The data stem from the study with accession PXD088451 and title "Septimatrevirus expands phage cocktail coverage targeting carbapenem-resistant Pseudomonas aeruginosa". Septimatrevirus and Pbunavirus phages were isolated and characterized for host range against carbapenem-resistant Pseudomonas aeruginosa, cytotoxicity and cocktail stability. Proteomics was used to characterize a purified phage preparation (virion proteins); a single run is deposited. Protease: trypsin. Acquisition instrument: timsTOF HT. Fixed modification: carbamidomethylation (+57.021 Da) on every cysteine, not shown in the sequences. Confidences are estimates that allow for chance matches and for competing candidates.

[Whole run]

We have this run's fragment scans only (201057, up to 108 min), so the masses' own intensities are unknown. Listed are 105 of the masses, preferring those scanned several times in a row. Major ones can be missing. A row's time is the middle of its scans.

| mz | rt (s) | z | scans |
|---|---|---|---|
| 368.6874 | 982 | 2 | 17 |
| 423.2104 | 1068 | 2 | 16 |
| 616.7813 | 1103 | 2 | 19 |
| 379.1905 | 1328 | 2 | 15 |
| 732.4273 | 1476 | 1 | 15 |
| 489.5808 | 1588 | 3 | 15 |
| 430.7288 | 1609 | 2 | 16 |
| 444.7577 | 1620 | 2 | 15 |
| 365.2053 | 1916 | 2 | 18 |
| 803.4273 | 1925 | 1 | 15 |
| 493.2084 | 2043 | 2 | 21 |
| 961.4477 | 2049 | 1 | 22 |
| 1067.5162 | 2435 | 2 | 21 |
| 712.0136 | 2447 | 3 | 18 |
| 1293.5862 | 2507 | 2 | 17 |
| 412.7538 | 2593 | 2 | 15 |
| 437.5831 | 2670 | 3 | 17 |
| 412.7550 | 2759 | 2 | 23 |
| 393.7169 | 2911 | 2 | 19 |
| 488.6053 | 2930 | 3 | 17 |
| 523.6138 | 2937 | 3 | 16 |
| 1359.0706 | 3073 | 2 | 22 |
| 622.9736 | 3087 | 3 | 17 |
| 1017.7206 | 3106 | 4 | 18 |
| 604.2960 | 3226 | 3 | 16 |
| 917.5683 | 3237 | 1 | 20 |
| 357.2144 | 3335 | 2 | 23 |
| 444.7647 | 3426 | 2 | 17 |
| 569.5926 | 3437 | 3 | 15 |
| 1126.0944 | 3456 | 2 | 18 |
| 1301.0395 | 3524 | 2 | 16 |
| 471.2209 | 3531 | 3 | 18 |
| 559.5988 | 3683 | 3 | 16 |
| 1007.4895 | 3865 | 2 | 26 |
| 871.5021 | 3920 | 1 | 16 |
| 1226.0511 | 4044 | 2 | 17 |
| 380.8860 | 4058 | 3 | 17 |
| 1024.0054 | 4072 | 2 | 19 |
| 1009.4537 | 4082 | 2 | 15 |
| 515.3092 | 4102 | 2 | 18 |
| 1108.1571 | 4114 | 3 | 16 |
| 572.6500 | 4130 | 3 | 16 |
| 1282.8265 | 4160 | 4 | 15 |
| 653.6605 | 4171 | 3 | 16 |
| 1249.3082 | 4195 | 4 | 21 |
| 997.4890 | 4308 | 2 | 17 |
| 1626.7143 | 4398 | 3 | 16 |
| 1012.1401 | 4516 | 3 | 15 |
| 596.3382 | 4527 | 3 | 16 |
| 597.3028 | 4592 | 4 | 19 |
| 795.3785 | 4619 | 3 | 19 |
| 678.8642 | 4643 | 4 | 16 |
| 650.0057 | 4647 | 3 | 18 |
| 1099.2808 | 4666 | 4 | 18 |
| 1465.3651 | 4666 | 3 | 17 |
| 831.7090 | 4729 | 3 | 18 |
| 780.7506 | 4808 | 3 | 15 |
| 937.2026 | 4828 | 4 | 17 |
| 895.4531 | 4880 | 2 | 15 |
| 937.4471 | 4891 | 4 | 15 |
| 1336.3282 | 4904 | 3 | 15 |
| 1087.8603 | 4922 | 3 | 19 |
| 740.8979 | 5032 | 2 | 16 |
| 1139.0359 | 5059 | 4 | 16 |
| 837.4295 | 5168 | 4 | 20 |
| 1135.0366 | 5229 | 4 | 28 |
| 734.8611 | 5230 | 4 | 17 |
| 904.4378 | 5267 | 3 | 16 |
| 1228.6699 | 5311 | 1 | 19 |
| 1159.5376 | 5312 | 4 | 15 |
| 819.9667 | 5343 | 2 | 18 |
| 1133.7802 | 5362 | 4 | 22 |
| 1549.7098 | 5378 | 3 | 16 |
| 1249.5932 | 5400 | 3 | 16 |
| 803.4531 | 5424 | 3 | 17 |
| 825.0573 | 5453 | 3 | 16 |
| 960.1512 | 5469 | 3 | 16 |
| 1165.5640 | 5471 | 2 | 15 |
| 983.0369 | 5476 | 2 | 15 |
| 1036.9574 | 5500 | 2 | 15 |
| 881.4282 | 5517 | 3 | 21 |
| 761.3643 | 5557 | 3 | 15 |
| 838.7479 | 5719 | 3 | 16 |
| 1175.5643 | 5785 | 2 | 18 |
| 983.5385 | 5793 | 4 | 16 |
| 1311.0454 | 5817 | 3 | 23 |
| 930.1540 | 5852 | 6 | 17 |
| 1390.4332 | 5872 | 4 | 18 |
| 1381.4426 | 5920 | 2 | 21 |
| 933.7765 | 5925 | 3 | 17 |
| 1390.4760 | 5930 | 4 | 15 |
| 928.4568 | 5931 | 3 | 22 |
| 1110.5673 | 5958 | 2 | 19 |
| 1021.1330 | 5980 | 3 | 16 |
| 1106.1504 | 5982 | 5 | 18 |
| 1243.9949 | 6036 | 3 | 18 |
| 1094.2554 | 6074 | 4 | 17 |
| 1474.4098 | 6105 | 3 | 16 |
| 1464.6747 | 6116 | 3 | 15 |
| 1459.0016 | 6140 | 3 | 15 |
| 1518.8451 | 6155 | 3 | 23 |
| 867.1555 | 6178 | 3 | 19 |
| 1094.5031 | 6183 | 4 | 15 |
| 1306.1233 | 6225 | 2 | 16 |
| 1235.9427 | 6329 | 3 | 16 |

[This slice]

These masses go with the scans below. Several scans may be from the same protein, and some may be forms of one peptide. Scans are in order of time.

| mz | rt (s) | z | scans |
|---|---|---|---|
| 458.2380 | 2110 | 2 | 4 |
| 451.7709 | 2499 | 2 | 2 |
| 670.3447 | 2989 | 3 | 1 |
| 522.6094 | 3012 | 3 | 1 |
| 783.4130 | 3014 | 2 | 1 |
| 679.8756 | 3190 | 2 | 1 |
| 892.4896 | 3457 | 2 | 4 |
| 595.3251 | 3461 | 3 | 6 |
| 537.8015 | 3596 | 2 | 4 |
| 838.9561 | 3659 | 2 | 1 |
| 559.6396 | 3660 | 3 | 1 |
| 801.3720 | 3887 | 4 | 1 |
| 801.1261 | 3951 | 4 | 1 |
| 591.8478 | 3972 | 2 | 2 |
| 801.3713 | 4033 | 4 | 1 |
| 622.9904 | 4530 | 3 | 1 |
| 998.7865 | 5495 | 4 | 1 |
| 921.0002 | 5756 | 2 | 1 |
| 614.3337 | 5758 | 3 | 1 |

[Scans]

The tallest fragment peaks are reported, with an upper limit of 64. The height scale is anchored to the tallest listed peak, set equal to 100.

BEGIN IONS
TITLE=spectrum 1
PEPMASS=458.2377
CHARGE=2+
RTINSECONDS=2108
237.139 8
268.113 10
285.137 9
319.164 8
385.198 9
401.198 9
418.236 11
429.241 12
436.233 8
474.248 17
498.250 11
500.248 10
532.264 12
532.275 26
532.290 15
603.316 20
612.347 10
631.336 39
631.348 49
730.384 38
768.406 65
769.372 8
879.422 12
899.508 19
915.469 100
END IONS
Fragment matches: 319.164 is y3 +GDK, 418.236 is y4 +V, 532.275 is y5 +N, 631.336 is y6 +V, 768.406 is y7 +H, 285.137 is b2 +FH, 498.250 is b4 +VN, 769.372 is b7 +VGD, 401.198 is y4-NH3, 915.469 is precursor
Interpretation: FHVNVGDK (0.98)

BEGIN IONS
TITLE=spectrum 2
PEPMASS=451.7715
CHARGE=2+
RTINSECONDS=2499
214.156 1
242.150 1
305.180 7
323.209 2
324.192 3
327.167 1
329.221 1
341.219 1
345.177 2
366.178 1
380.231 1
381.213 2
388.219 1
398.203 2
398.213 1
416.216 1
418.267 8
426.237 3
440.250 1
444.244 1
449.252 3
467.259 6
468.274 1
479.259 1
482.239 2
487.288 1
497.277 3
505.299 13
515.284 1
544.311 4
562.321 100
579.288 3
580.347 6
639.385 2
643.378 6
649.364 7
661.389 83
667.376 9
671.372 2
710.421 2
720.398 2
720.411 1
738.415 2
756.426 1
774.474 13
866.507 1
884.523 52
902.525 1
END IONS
Fragment matches: 305.180 is y3 +SAK, 418.267 is y4 +L, 505.299 is y5 +S, 562.321 is y6 +G, 661.389 is y7 +V, 774.474 is y8 +L, 242.150 is b2 +QL, 341.219 is b3 +V, 756.426 is b8, 487.288 is y5-H2O, 544.311 is y6-H2O, 643.378 is y7-H2O, 323.209 is b3-H2O, 324.192 is b3-NH3, 380.231 is b4-H2O, 381.213 is b4-NH3, 467.259 is b5-H2O, 580.347 is b6-H2O, 667.376 is b7-H2O, 738.415 is b8-H2O, 214.156 is a2, 345.177 is int. GSLS
Interpretation: QLVGSLSAK (0.99)

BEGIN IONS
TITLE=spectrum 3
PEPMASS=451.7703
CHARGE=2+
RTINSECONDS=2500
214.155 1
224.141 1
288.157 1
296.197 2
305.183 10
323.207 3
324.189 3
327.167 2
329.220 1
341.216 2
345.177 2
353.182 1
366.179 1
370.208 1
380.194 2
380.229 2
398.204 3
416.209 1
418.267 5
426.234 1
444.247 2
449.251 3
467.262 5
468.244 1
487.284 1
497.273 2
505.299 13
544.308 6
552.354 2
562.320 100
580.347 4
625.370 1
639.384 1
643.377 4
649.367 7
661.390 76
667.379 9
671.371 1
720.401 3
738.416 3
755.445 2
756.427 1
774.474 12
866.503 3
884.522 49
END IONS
Same precursor as scan 2 and at about the same time. Recurring here: that scan's b3, b8, y3, y4, y5, y6, y7 and y8.
Fragment matches: 305.183 is y3 +SAK, 418.267 is y4 +L, 505.299 is y5 +S, 562.320 is y6 +G, 661.390 is y7 +V, 774.474 is y8 +L, 341.216 is b3 +QLV, 756.427 is b8, 288.157 is y3-NH3, 487.284 is y5-H2O, 544.308 is y6-H2O, 643.377 is y7-H2O, 224.141 is b2-H2O, 323.207 is b3-H2O, 324.189 is b3-NH3, 380.229 is b4-H2O, 467.262 is b5-H2O, 468.244 is b5-NH3, 580.347 is b6-H2O, 667.379 is b7-H2O, 738.416 is b8-H2O, 214.155 is a2, 345.177 is int. GSLS
Interpretation: QLVGSLSAK (0.99)

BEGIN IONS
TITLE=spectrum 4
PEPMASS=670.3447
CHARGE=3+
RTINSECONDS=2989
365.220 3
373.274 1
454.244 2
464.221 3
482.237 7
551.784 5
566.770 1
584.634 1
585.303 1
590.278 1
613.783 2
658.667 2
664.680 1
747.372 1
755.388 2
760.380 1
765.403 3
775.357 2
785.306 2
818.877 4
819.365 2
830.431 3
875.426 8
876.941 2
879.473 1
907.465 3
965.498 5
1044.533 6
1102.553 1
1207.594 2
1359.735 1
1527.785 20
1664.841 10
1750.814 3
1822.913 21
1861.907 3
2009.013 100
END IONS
Fragment matches: 373.274 is y3 +LLK, 965.498 is y8, 1102.553 is y9 +H, 551.784 is y9 2+, 1527.785 is y14, 1664.841 is y15 +H, 584.634 is y16 3+ +S, 1822.913 is y17 +A, 482.237 is b5, 907.465 is b10, 454.244 is b10 2+, 1044.533 is b11 +H, 1207.594 is b12 +Y, 818.877 is b16 2+, 875.426 is b17 2+ +L, 755.388 is y14-H2O 2+, 464.221 is b5-H2O, 879.473 is a10, 2009.013 is precursor
Interpretation: SVASHPAGSIHYQGEDLLK (0.90)

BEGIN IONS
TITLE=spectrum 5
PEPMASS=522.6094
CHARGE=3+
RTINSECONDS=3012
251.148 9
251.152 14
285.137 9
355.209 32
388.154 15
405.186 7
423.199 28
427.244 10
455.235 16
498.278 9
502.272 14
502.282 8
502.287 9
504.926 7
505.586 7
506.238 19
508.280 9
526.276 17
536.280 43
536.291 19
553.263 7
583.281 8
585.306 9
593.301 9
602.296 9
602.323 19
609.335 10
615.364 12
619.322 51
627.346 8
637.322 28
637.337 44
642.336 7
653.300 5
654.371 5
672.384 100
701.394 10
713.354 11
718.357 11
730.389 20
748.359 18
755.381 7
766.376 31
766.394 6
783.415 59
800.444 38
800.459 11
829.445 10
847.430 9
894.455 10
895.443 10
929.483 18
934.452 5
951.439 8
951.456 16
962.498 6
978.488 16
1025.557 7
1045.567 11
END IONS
Fragment matches: 355.209 is y3 +HAK, 502.282 is y4 +F, 615.364 is y5 +L, 672.384 is y6 +G, 800.444 is y7 +Q, 929.483 is y8 +E, 251.152 is b2 +LH, 423.199 is b4 +GD, 536.280 is b5 +L, 637.337 is b6 +T, 766.376 is b7 +E, 951.456 is b9 +QG, 783.415 is y7-NH3, 718.357 is y13-NH3 2+, 405.186 is b4-H2O, 619.322 is b6-H2O, 748.359 is b7-H2O, 609.335 is a6, 285.137 is int. FH
Interpretation: LHGDLTEQGLFHAK (0.98)

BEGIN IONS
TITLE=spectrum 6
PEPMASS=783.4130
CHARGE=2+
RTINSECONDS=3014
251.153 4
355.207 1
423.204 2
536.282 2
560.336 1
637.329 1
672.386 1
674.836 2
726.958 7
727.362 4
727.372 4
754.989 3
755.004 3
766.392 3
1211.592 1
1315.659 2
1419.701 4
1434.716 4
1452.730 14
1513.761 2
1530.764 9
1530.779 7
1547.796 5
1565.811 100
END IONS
The same neutral mass as scan 5, in a different charge state and at about the same time. Shared peaks include scan 5's b2, b4, b5, b6, y3 and y6.
Fragment matches: 355.207 is y3 +HAK, 672.386 is y6 +GLF, 1315.659 is y12, 1452.730 is y13 +H, 251.153 is b2 +LH, 423.204 is b4 +GD, 536.282 is b5 +L, 637.329 is b6 +T, 1211.592 is b11, 674.836 is b12 2+ +H, 1419.701 is b13 +A, 1434.716 is y13-H2O, 1565.811 is precursor
Interpretation: LHGDLTEQGLFHAK (0.99)

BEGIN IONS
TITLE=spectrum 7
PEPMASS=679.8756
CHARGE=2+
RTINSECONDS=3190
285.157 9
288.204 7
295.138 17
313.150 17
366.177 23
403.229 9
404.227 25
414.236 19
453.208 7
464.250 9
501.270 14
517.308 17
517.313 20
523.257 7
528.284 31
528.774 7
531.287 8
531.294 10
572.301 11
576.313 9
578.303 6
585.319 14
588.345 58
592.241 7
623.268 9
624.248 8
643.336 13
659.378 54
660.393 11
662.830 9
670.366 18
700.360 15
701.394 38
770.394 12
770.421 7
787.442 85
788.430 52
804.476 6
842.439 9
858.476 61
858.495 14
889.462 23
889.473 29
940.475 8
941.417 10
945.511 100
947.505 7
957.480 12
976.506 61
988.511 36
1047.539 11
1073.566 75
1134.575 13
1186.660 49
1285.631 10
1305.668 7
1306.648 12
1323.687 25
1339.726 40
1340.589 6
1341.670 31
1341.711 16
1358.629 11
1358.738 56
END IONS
Fragment matches: 404.227 is y4, 517.308 is y5 +L, 588.345 is y6 +A, 659.378 is y7 +A, 787.442 is y8 +Q, 858.476 is y9 +A, 945.511 is y10 +S, 1073.566 is y11 +Q, 1186.660 is y12 +L, 414.236 is b4, 501.270 is b5 +S, 572.301 is b6 +A, 700.360 is b7 +Q, 842.439 is b9 +AA, 770.421 is y8-NH3, 464.250 is y10-H2O 2+, 528.284 is y11-H2O 2+, 528.774 is y11-NH3 2+, 585.319 is y12-NH3 2+, 1358.738 is precursor
Interpretation: ATLQSAQAALSAAR (0.99)

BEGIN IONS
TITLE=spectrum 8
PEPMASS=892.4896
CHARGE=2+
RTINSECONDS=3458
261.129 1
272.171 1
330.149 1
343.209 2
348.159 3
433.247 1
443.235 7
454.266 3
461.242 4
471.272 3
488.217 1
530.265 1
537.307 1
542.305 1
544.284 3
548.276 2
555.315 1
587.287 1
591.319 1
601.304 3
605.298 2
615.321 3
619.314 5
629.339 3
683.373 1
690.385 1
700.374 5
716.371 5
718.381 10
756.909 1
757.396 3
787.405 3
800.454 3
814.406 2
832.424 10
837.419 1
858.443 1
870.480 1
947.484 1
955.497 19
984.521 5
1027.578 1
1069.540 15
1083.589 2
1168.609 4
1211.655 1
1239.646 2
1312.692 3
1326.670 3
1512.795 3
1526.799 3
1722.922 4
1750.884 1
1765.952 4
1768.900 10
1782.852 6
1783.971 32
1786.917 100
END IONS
Fragment matches: 272.171 is y2 +PR, 343.209 is y3 +A, 471.272 is y4 +Q, 542.305 is y5 +A, 629.339 is y6 +S, 757.396 is y7 +Q, 870.480 is y8 +I, 984.521 is y9 +N, 1083.589 is y10 +V, 1211.655 is y11 +Q, 1312.692 is y12 +T, 756.909 is y14 2+ +TV, 800.454 is b8, 1027.578 is b10 +NI, 1512.795 is b15, 454.266 is b5-H2O, 555.315 is b6-H2O, 683.373 is b7-H2O, 1783.971 is precursor
Interpretation: TGITVTQVNIQSAQAPR (0.90)

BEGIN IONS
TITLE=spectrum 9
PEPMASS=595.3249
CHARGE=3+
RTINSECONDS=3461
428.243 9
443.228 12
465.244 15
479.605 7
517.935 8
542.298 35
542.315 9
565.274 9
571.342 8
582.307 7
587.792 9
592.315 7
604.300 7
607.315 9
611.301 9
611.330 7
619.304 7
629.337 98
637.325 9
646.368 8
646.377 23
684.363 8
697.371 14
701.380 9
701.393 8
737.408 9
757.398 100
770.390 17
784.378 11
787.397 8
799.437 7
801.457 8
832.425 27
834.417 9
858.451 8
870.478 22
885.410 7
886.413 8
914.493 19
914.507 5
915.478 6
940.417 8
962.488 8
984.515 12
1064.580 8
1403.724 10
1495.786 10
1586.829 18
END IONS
The same neutral mass as scan 8, in a different charge state and at about the same time. The peaks in common include that scan's y5, y6, y7, y8 and y9.
Fragment matches: 542.298 is y5, 629.337 is y6 +S, 757.398 is y7 +Q, 870.478 is y8 +I, 984.515 is y9 +N, 701.380 is b7, 914.493 is b9 +VN, 611.330 is y6-H2O, 697.371 is y13-H2O 2+, 684.363 is b7-NH3, 1495.786 is b15-NH3, 443.228 is int. TQVN
Interpretation: TGITVTQVNIQSAQAPR (0.90)

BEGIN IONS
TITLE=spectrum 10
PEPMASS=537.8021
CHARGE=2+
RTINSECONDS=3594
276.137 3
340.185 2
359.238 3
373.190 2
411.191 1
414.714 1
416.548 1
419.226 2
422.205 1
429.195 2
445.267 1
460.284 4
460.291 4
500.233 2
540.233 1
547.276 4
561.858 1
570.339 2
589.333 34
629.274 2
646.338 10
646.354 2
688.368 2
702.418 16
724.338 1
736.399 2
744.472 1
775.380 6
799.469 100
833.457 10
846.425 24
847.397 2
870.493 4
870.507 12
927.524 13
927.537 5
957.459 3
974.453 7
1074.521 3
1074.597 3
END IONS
Fragment matches: 359.238 is y3 +LAR, 460.284 is y4 +T, 589.333 is y5 +E, 702.418 is y6 +I, 799.469 is y7 +P, 870.507 is y8 +A, 927.524 is y9 +G, 276.137 is b3 +FGA, 373.190 is b4 +P, 1074.597 is precursor, 340.185 is int. PIE
Interpretation: FGAPIETLAR (0.99)

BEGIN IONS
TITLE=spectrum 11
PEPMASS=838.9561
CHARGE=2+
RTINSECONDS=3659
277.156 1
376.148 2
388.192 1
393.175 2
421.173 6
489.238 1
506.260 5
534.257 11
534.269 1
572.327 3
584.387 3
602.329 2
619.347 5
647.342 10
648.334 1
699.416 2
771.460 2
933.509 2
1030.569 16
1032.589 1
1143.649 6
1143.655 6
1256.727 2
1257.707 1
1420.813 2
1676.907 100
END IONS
Fragment matches: 584.387 is y5, 699.416 is y6 +D, 933.509 is y8 +YA, 1030.569 is y9 +P, 1143.655 is y10 +L, 572.327 is y10 2+, 1256.727 is y11 +I, 421.173 is b4, 534.257 is b5 +I, 647.342 is b6 +L, 393.175 is a4, 506.260 is a5, 619.347 is a6, 1676.907 is precursor
Interpretation: GAEYILPYADRPIAK (0.90)

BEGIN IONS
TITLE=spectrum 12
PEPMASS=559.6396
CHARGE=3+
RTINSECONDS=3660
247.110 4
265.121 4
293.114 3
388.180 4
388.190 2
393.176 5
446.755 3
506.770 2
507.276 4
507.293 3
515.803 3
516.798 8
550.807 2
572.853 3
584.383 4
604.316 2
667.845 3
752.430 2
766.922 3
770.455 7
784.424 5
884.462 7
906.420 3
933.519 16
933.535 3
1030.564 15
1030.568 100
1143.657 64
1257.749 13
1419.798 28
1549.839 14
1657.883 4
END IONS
Same neutral mass as scan 11, in a different charge state and at about the same time. Recurring here: that scan's y5, y8, y9 and y10.
Fragment matches: 584.383 is y5, 770.455 is y7 +AD, 933.519 is y8 +Y, 1030.568 is y9 +P, 1143.657 is y10 +L, 1419.798 is y12 +YI, 507.276 is y9-NH3 2+, 265.121 is int. EY-CO, 293.114 is int. EY
Interpretation: GAEYILPYADRPIAK (0.90)

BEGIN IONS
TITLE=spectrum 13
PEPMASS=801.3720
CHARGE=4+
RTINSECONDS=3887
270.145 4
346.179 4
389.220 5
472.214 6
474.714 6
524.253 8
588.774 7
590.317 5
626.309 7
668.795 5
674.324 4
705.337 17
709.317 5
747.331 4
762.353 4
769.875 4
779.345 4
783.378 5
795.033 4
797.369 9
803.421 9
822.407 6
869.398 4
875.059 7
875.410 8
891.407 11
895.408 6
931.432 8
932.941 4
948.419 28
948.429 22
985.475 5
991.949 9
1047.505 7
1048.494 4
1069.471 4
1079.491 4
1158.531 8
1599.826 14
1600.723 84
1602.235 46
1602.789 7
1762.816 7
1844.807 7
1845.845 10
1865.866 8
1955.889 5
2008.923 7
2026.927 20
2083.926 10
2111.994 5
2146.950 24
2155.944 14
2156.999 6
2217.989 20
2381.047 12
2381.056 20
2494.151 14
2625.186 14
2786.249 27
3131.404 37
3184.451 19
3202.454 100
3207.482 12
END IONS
Fragment matches: 590.317 is y5, 705.337 is y6 +D, 891.407 is y8 +DA, 948.429 is y9 +G, 474.714 is y9 2+, 1047.505 is y10 +V, 524.253 is y10 2+, 588.774 is y11 2+ +E, 2146.950 is y21, 2217.989 is y22 +A, 2381.056 is y23 +Y, 2494.151 is y24 +L, 875.059 is y25 3+ +E, 2786.249 is y26 +Y, 3131.404 is y29 +PTF, 270.145 is b3 +APT, 709.317 is b6 +FYE, 822.407 is b7 +L, 985.475 is b8 +Y, 1762.816 is b17, 2026.927 is b19 +TY, 2155.944 is b20 +E, 1158.531 is y11-H2O, 1845.845 is b18-H2O, 2008.923 is b19-H2O, 1069.471 is b20-H2O 2+, 3202.454 is precursor, 346.179 is int. PTF
Interpretation: APTFYELYAN(deam)GPHAATGTYEVGDADADKEK (0.85); else none of these (0.15)

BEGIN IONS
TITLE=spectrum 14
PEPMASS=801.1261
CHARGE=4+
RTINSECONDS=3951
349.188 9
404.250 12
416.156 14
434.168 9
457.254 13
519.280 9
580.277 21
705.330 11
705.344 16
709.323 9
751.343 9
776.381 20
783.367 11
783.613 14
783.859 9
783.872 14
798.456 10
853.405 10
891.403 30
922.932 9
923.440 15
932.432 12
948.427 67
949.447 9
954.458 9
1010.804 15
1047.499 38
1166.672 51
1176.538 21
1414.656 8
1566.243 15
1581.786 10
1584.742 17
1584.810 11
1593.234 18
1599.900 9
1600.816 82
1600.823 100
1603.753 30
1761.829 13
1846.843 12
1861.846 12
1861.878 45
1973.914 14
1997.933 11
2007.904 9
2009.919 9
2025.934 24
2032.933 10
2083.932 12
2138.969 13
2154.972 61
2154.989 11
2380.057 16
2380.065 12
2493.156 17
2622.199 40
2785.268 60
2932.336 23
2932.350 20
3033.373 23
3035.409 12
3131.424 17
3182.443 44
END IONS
Relative to scan 13, the neutral mass is about 0.98 Da lighter. Shared peaks include that scan's b6, y6, y8, y9 and y10. Shifted by that mass: that scan's b17 to 1761.829, b19 to 2025.934, b20 to 2154.972, y23 to 2380.065, y24 to 2493.156.
Fragment matches: 404.250 is y3 +KEK, 519.280 is y4 +D, 705.344 is y6 +DA, 776.381 is y7 +A, 891.403 is y8 +D, 948.427 is y9 +G, 1047.499 is y10 +V, 1176.538 is y11 +E, 2380.065 is y23, 2493.156 is y24 +L, 2622.199 is y25 +E, 2785.268 is y26 +Y, 2932.336 is y27 +F, 3033.373 is y28 +T, 783.367 is y29 4+ +P, 580.277 is b5, 709.323 is b6 +E, 1603.753 is b15, 1761.829 is b17 +TG, 2025.934 is b19 +TY, 2154.972 is b20 +E, 922.932 is b18-H2O 2+, 2007.904 is b19-H2O, 1997.933 is a19, 783.613 is y29 4+ isotope, 783.859 is y29 4+ 2nd isotope, 923.440 is b18-H2O 2+ isotope
Interpretation: APTFYELYANGPHAATGTYEVGDADADKEK (0.99)

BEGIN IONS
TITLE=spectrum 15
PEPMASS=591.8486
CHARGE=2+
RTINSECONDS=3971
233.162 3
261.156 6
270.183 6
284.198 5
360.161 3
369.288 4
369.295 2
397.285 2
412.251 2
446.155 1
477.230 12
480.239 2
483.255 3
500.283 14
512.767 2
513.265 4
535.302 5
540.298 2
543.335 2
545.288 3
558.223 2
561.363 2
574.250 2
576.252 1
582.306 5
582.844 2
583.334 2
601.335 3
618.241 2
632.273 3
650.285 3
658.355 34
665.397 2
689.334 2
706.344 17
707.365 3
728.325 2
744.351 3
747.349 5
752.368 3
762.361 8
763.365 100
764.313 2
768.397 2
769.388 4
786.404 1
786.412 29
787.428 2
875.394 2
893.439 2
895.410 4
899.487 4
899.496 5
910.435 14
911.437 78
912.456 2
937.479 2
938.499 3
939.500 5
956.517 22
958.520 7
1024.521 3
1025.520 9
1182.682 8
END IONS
Fragment matches: 500.283 is y4, 601.335 is y5 +T, 658.355 is y6 +G, 786.412 is y7 +Q, 899.496 is y8 +L, 956.517 is y9 +G, 535.302 is y10 2+ +I, 284.198 is b3 +LIG, 397.285 is b4 +L, 483.255 is y4-NH3, 768.397 is y7-H2O, 769.388 is y7-NH3, 938.499 is y9-H2O, 939.500 is y9-NH3, 665.397 is b7-H2O, 369.288 is a4, 582.844 is precursor-H2O 2+, 583.334 is precursor-NH3 2+, 1182.682 is precursor
Interpretation: LIGLQGTPLDR (0.99)

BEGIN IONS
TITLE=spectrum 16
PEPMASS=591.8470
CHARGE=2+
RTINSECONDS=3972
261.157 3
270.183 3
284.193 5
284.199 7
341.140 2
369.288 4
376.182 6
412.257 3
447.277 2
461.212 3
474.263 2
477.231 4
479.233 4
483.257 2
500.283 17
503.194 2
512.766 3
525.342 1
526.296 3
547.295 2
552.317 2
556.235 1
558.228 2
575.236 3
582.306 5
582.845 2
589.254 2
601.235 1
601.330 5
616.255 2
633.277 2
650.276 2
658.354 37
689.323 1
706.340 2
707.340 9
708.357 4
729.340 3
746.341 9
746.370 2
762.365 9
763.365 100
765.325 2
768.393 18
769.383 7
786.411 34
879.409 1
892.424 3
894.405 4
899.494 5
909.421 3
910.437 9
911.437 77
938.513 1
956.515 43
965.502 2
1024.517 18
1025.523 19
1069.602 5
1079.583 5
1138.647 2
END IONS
The same precursor as scan 15 and at about the same time. Shared peaks include that scan's b3, y4, y5, y6, y7, y8 and y9.
Fragment matches: 500.283 is y4, 601.330 is y5 +T, 658.354 is y6 +G, 786.411 is y7 +Q, 899.494 is y8 +L, 956.515 is y9 +G, 1069.602 is y10 +I, 284.199 is b3 +LIG, 525.342 is b5 +LQ, 483.257 is y4-NH3, 769.383 is y7-NH3, 938.513 is y9-H2O, 526.296 is y10-H2O 2+, 582.845 is precursor-H2O 2+, 412.257 is int. IGLQ
Interpretation: LIGLQGTPLDR (0.99)

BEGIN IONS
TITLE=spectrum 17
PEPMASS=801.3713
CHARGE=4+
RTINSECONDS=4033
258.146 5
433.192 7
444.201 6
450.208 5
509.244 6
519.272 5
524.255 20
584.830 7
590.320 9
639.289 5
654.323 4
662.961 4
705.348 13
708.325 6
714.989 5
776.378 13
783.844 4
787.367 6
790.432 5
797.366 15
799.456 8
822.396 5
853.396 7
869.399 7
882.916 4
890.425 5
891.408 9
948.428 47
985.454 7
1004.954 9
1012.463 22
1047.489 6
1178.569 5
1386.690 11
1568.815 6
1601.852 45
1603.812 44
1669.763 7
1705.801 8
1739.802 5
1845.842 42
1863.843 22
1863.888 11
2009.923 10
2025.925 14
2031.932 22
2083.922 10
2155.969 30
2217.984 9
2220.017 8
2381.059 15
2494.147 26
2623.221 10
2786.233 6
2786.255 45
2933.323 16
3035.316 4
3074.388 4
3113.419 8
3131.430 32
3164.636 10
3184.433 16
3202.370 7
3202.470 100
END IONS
The same precursor as scan 13, but 2 min later. Recurring here: that scan's y9, y10, y10 2+, y22, y23, y24, y26 and y29.
Fragment matches: 519.272 is y4, 590.320 is y5 +A, 705.348 is y6 +D, 776.378 is y7 +A, 891.408 is y8 +D, 948.428 is y9 +G, 1047.489 is y10 +V, 524.255 is y10 2+, 1669.763 is y16, 2031.932 is y20, 2217.984 is y22 +AN(deam), 2381.059 is y23 +Y, 2494.147 is y24 +L, 2623.221 is y25 +E, 2786.233 is y26 +Y, 2933.323 is y27 +F, 3131.430 is y29 +PT, 822.396 is b7, 985.454 is b8 +Y, 1705.801 is b16, 853.396 is b16 2+, 1863.843 is b18 +GT, 2155.969 is b20 +YE, 258.146 is y2-H2O, 3113.419 is y29-H2O, 1845.842 is b18-H2O, 2009.923 is b19-NH3, 1004.954 is b19-H2O 2+, 3202.470 is precursor, 509.244 is int. PTFY
Interpretation: APTFYELYAN(deam)GPHAATGTYEVGDADADKEK (0.90)

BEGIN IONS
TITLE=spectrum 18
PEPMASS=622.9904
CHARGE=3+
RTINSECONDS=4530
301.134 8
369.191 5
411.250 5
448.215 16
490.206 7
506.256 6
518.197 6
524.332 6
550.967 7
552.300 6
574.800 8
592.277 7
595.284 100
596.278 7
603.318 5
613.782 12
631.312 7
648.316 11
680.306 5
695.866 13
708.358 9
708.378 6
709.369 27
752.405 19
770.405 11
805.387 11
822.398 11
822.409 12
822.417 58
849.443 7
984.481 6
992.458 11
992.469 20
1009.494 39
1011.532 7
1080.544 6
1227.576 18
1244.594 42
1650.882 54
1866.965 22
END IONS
Fragment matches: 411.250 is y3 +VHR, 524.332 is y4 +I, 770.405 is y6 +DM, 1011.532 is y9 +GAI, 574.800 is y10 2+ +H, 695.866 is y12 2+ +LE, 752.405 is y13 2+ +L, 1650.882 is y14 +F, 550.967 is y14 3+, 984.481 is b9, 448.215 is b8-H2O 2+, 1866.965 is precursor
Interpretation: SEFLLEHGAIDMIVHR (0.99)

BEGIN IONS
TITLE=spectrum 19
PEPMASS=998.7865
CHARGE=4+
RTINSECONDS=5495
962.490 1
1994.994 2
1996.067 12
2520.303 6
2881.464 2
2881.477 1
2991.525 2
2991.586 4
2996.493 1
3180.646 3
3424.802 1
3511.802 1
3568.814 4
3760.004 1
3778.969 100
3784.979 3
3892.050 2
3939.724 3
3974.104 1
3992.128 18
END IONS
Fragment matches: 2881.477 is y29, 3180.646 is y31 +WL, 3424.802 is y33 +LM, 3511.802 is y34 +S, 3568.814 is y35 +G, 3778.969 is y37 +PL, 3892.050 is y38 +I, 1996.067 is precursor 2+
Interpretation: VIPLGSLMWLSTTRPDDGSAVVRPVAAQDTGGAIVGEVR with an M+1 precursor (0.60); else none of these (0.40)

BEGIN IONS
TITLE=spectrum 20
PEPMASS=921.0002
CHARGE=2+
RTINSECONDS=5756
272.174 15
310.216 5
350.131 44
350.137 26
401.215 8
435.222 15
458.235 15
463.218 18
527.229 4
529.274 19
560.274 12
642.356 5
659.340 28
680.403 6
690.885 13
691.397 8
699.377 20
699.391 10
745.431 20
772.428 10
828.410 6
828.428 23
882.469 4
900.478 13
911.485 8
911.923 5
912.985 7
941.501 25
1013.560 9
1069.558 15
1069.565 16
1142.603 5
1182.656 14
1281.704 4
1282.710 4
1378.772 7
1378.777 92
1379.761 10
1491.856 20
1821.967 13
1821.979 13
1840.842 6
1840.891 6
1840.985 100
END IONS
Fragment matches: 272.174 is y2 +PR, 401.215 is y3 +E, 458.235 is y4 +G, 529.274 is y5 +A, 642.356 is y6 +L, 699.377 is y7 +G, 828.428 is y8 +E, 941.501 is y9 +L, 1069.565 is y10 +Q, 1182.656 is y11 +L, 1281.704 is y12 +V, 1378.772 is y13 +P, 1491.856 is y14 +L, 350.137 is b3 +SFD, 463.218 is b4 +L, 560.274 is b5 +P, 659.340 is b6 +V, 772.428 is b7 +L, 900.478 is b8 +Q, 1013.560 is b9 +L, 1142.603 is b10 +E, 882.469 is b8-H2O, 435.222 is a4, 1840.985 is precursor, 310.216 is int. LPV, 680.403 is int. PVLQLE, 1282.710 is y12 isotope
Interpretation: SFDLPVLQLEGLAGEPR (0.99)

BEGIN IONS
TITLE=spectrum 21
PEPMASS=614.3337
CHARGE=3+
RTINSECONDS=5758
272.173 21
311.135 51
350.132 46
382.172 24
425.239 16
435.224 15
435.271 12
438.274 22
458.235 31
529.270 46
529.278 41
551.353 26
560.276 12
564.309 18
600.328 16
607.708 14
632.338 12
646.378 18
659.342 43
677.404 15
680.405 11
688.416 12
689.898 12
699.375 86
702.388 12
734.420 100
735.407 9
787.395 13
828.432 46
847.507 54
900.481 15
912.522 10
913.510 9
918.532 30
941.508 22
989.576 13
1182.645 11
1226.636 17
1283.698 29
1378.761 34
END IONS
Same neutral mass as scan 20, in a different charge state and at about the same time. Recurring here: scan 20's y2, y4, y5, y7, y8, y9, y11 and y13.
Fragment matches: 272.173 is y2 +PR, 458.235 is y4 +GE, 529.270 is y5 +A, 699.375 is y7 +GL, 828.432 is y8 +E, 941.508 is y9 +L, 1182.645 is y11 +LQ, 1378.761 is y13 +PV, 689.898 is y13 2+, 350.132 is b3 +SFD, 560.276 is b5 +LP, 659.342 is b6 +V, 900.481 is b8 +LQ, 425.239 is int. DLPV, 438.274 is int. PVLQ, 551.353 is int. PVLQL
Interpretation: SFDLPVLQLEGLAGEPR (0.99)

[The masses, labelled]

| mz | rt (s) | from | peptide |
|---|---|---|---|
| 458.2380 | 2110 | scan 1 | FHVNVGDK |
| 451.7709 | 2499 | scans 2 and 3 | QLVGSLSAK |
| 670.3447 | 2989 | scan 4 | SVASHPAGSIHYQGEDLLK |
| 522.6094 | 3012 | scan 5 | LHGDLTEQGLFHAK |
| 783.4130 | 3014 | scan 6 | LHGDLTEQGLFHAK |
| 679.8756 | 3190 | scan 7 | ATLQSAQAALSAAR |
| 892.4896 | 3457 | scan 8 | TGITVTQVNIQSAQAPR |
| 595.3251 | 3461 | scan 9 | TGITVTQVNIQSAQAPR |
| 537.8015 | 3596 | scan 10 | FGAPIETLAR |
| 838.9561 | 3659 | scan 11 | GAEYILPYADRPIAK |
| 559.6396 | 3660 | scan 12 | GAEYILPYADRPIAK |
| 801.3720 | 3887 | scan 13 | APTFYELYAN(deam)GPHAATGTYEVGDADADKEK |
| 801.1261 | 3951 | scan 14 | APTFYELYANGPHAATGTYEVGDADADKEK |
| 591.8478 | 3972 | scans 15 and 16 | LIGLQGTPLDR |
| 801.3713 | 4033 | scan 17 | APTFYELYAN(deam)GPHAATGTYEVGDADADKEK |
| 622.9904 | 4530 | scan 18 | SEFLLEHGAIDMIVHR |
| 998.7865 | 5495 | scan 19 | VIPLGSLMWLSTTRPDDGSAVVRPVAAQDTGGAIVGEVR with an M+1 precursor (uncertain) |
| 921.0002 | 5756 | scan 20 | SFDLPVLQLEGLAGEPR |
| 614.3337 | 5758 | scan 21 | SFDLPVLQLEGLAGEPR |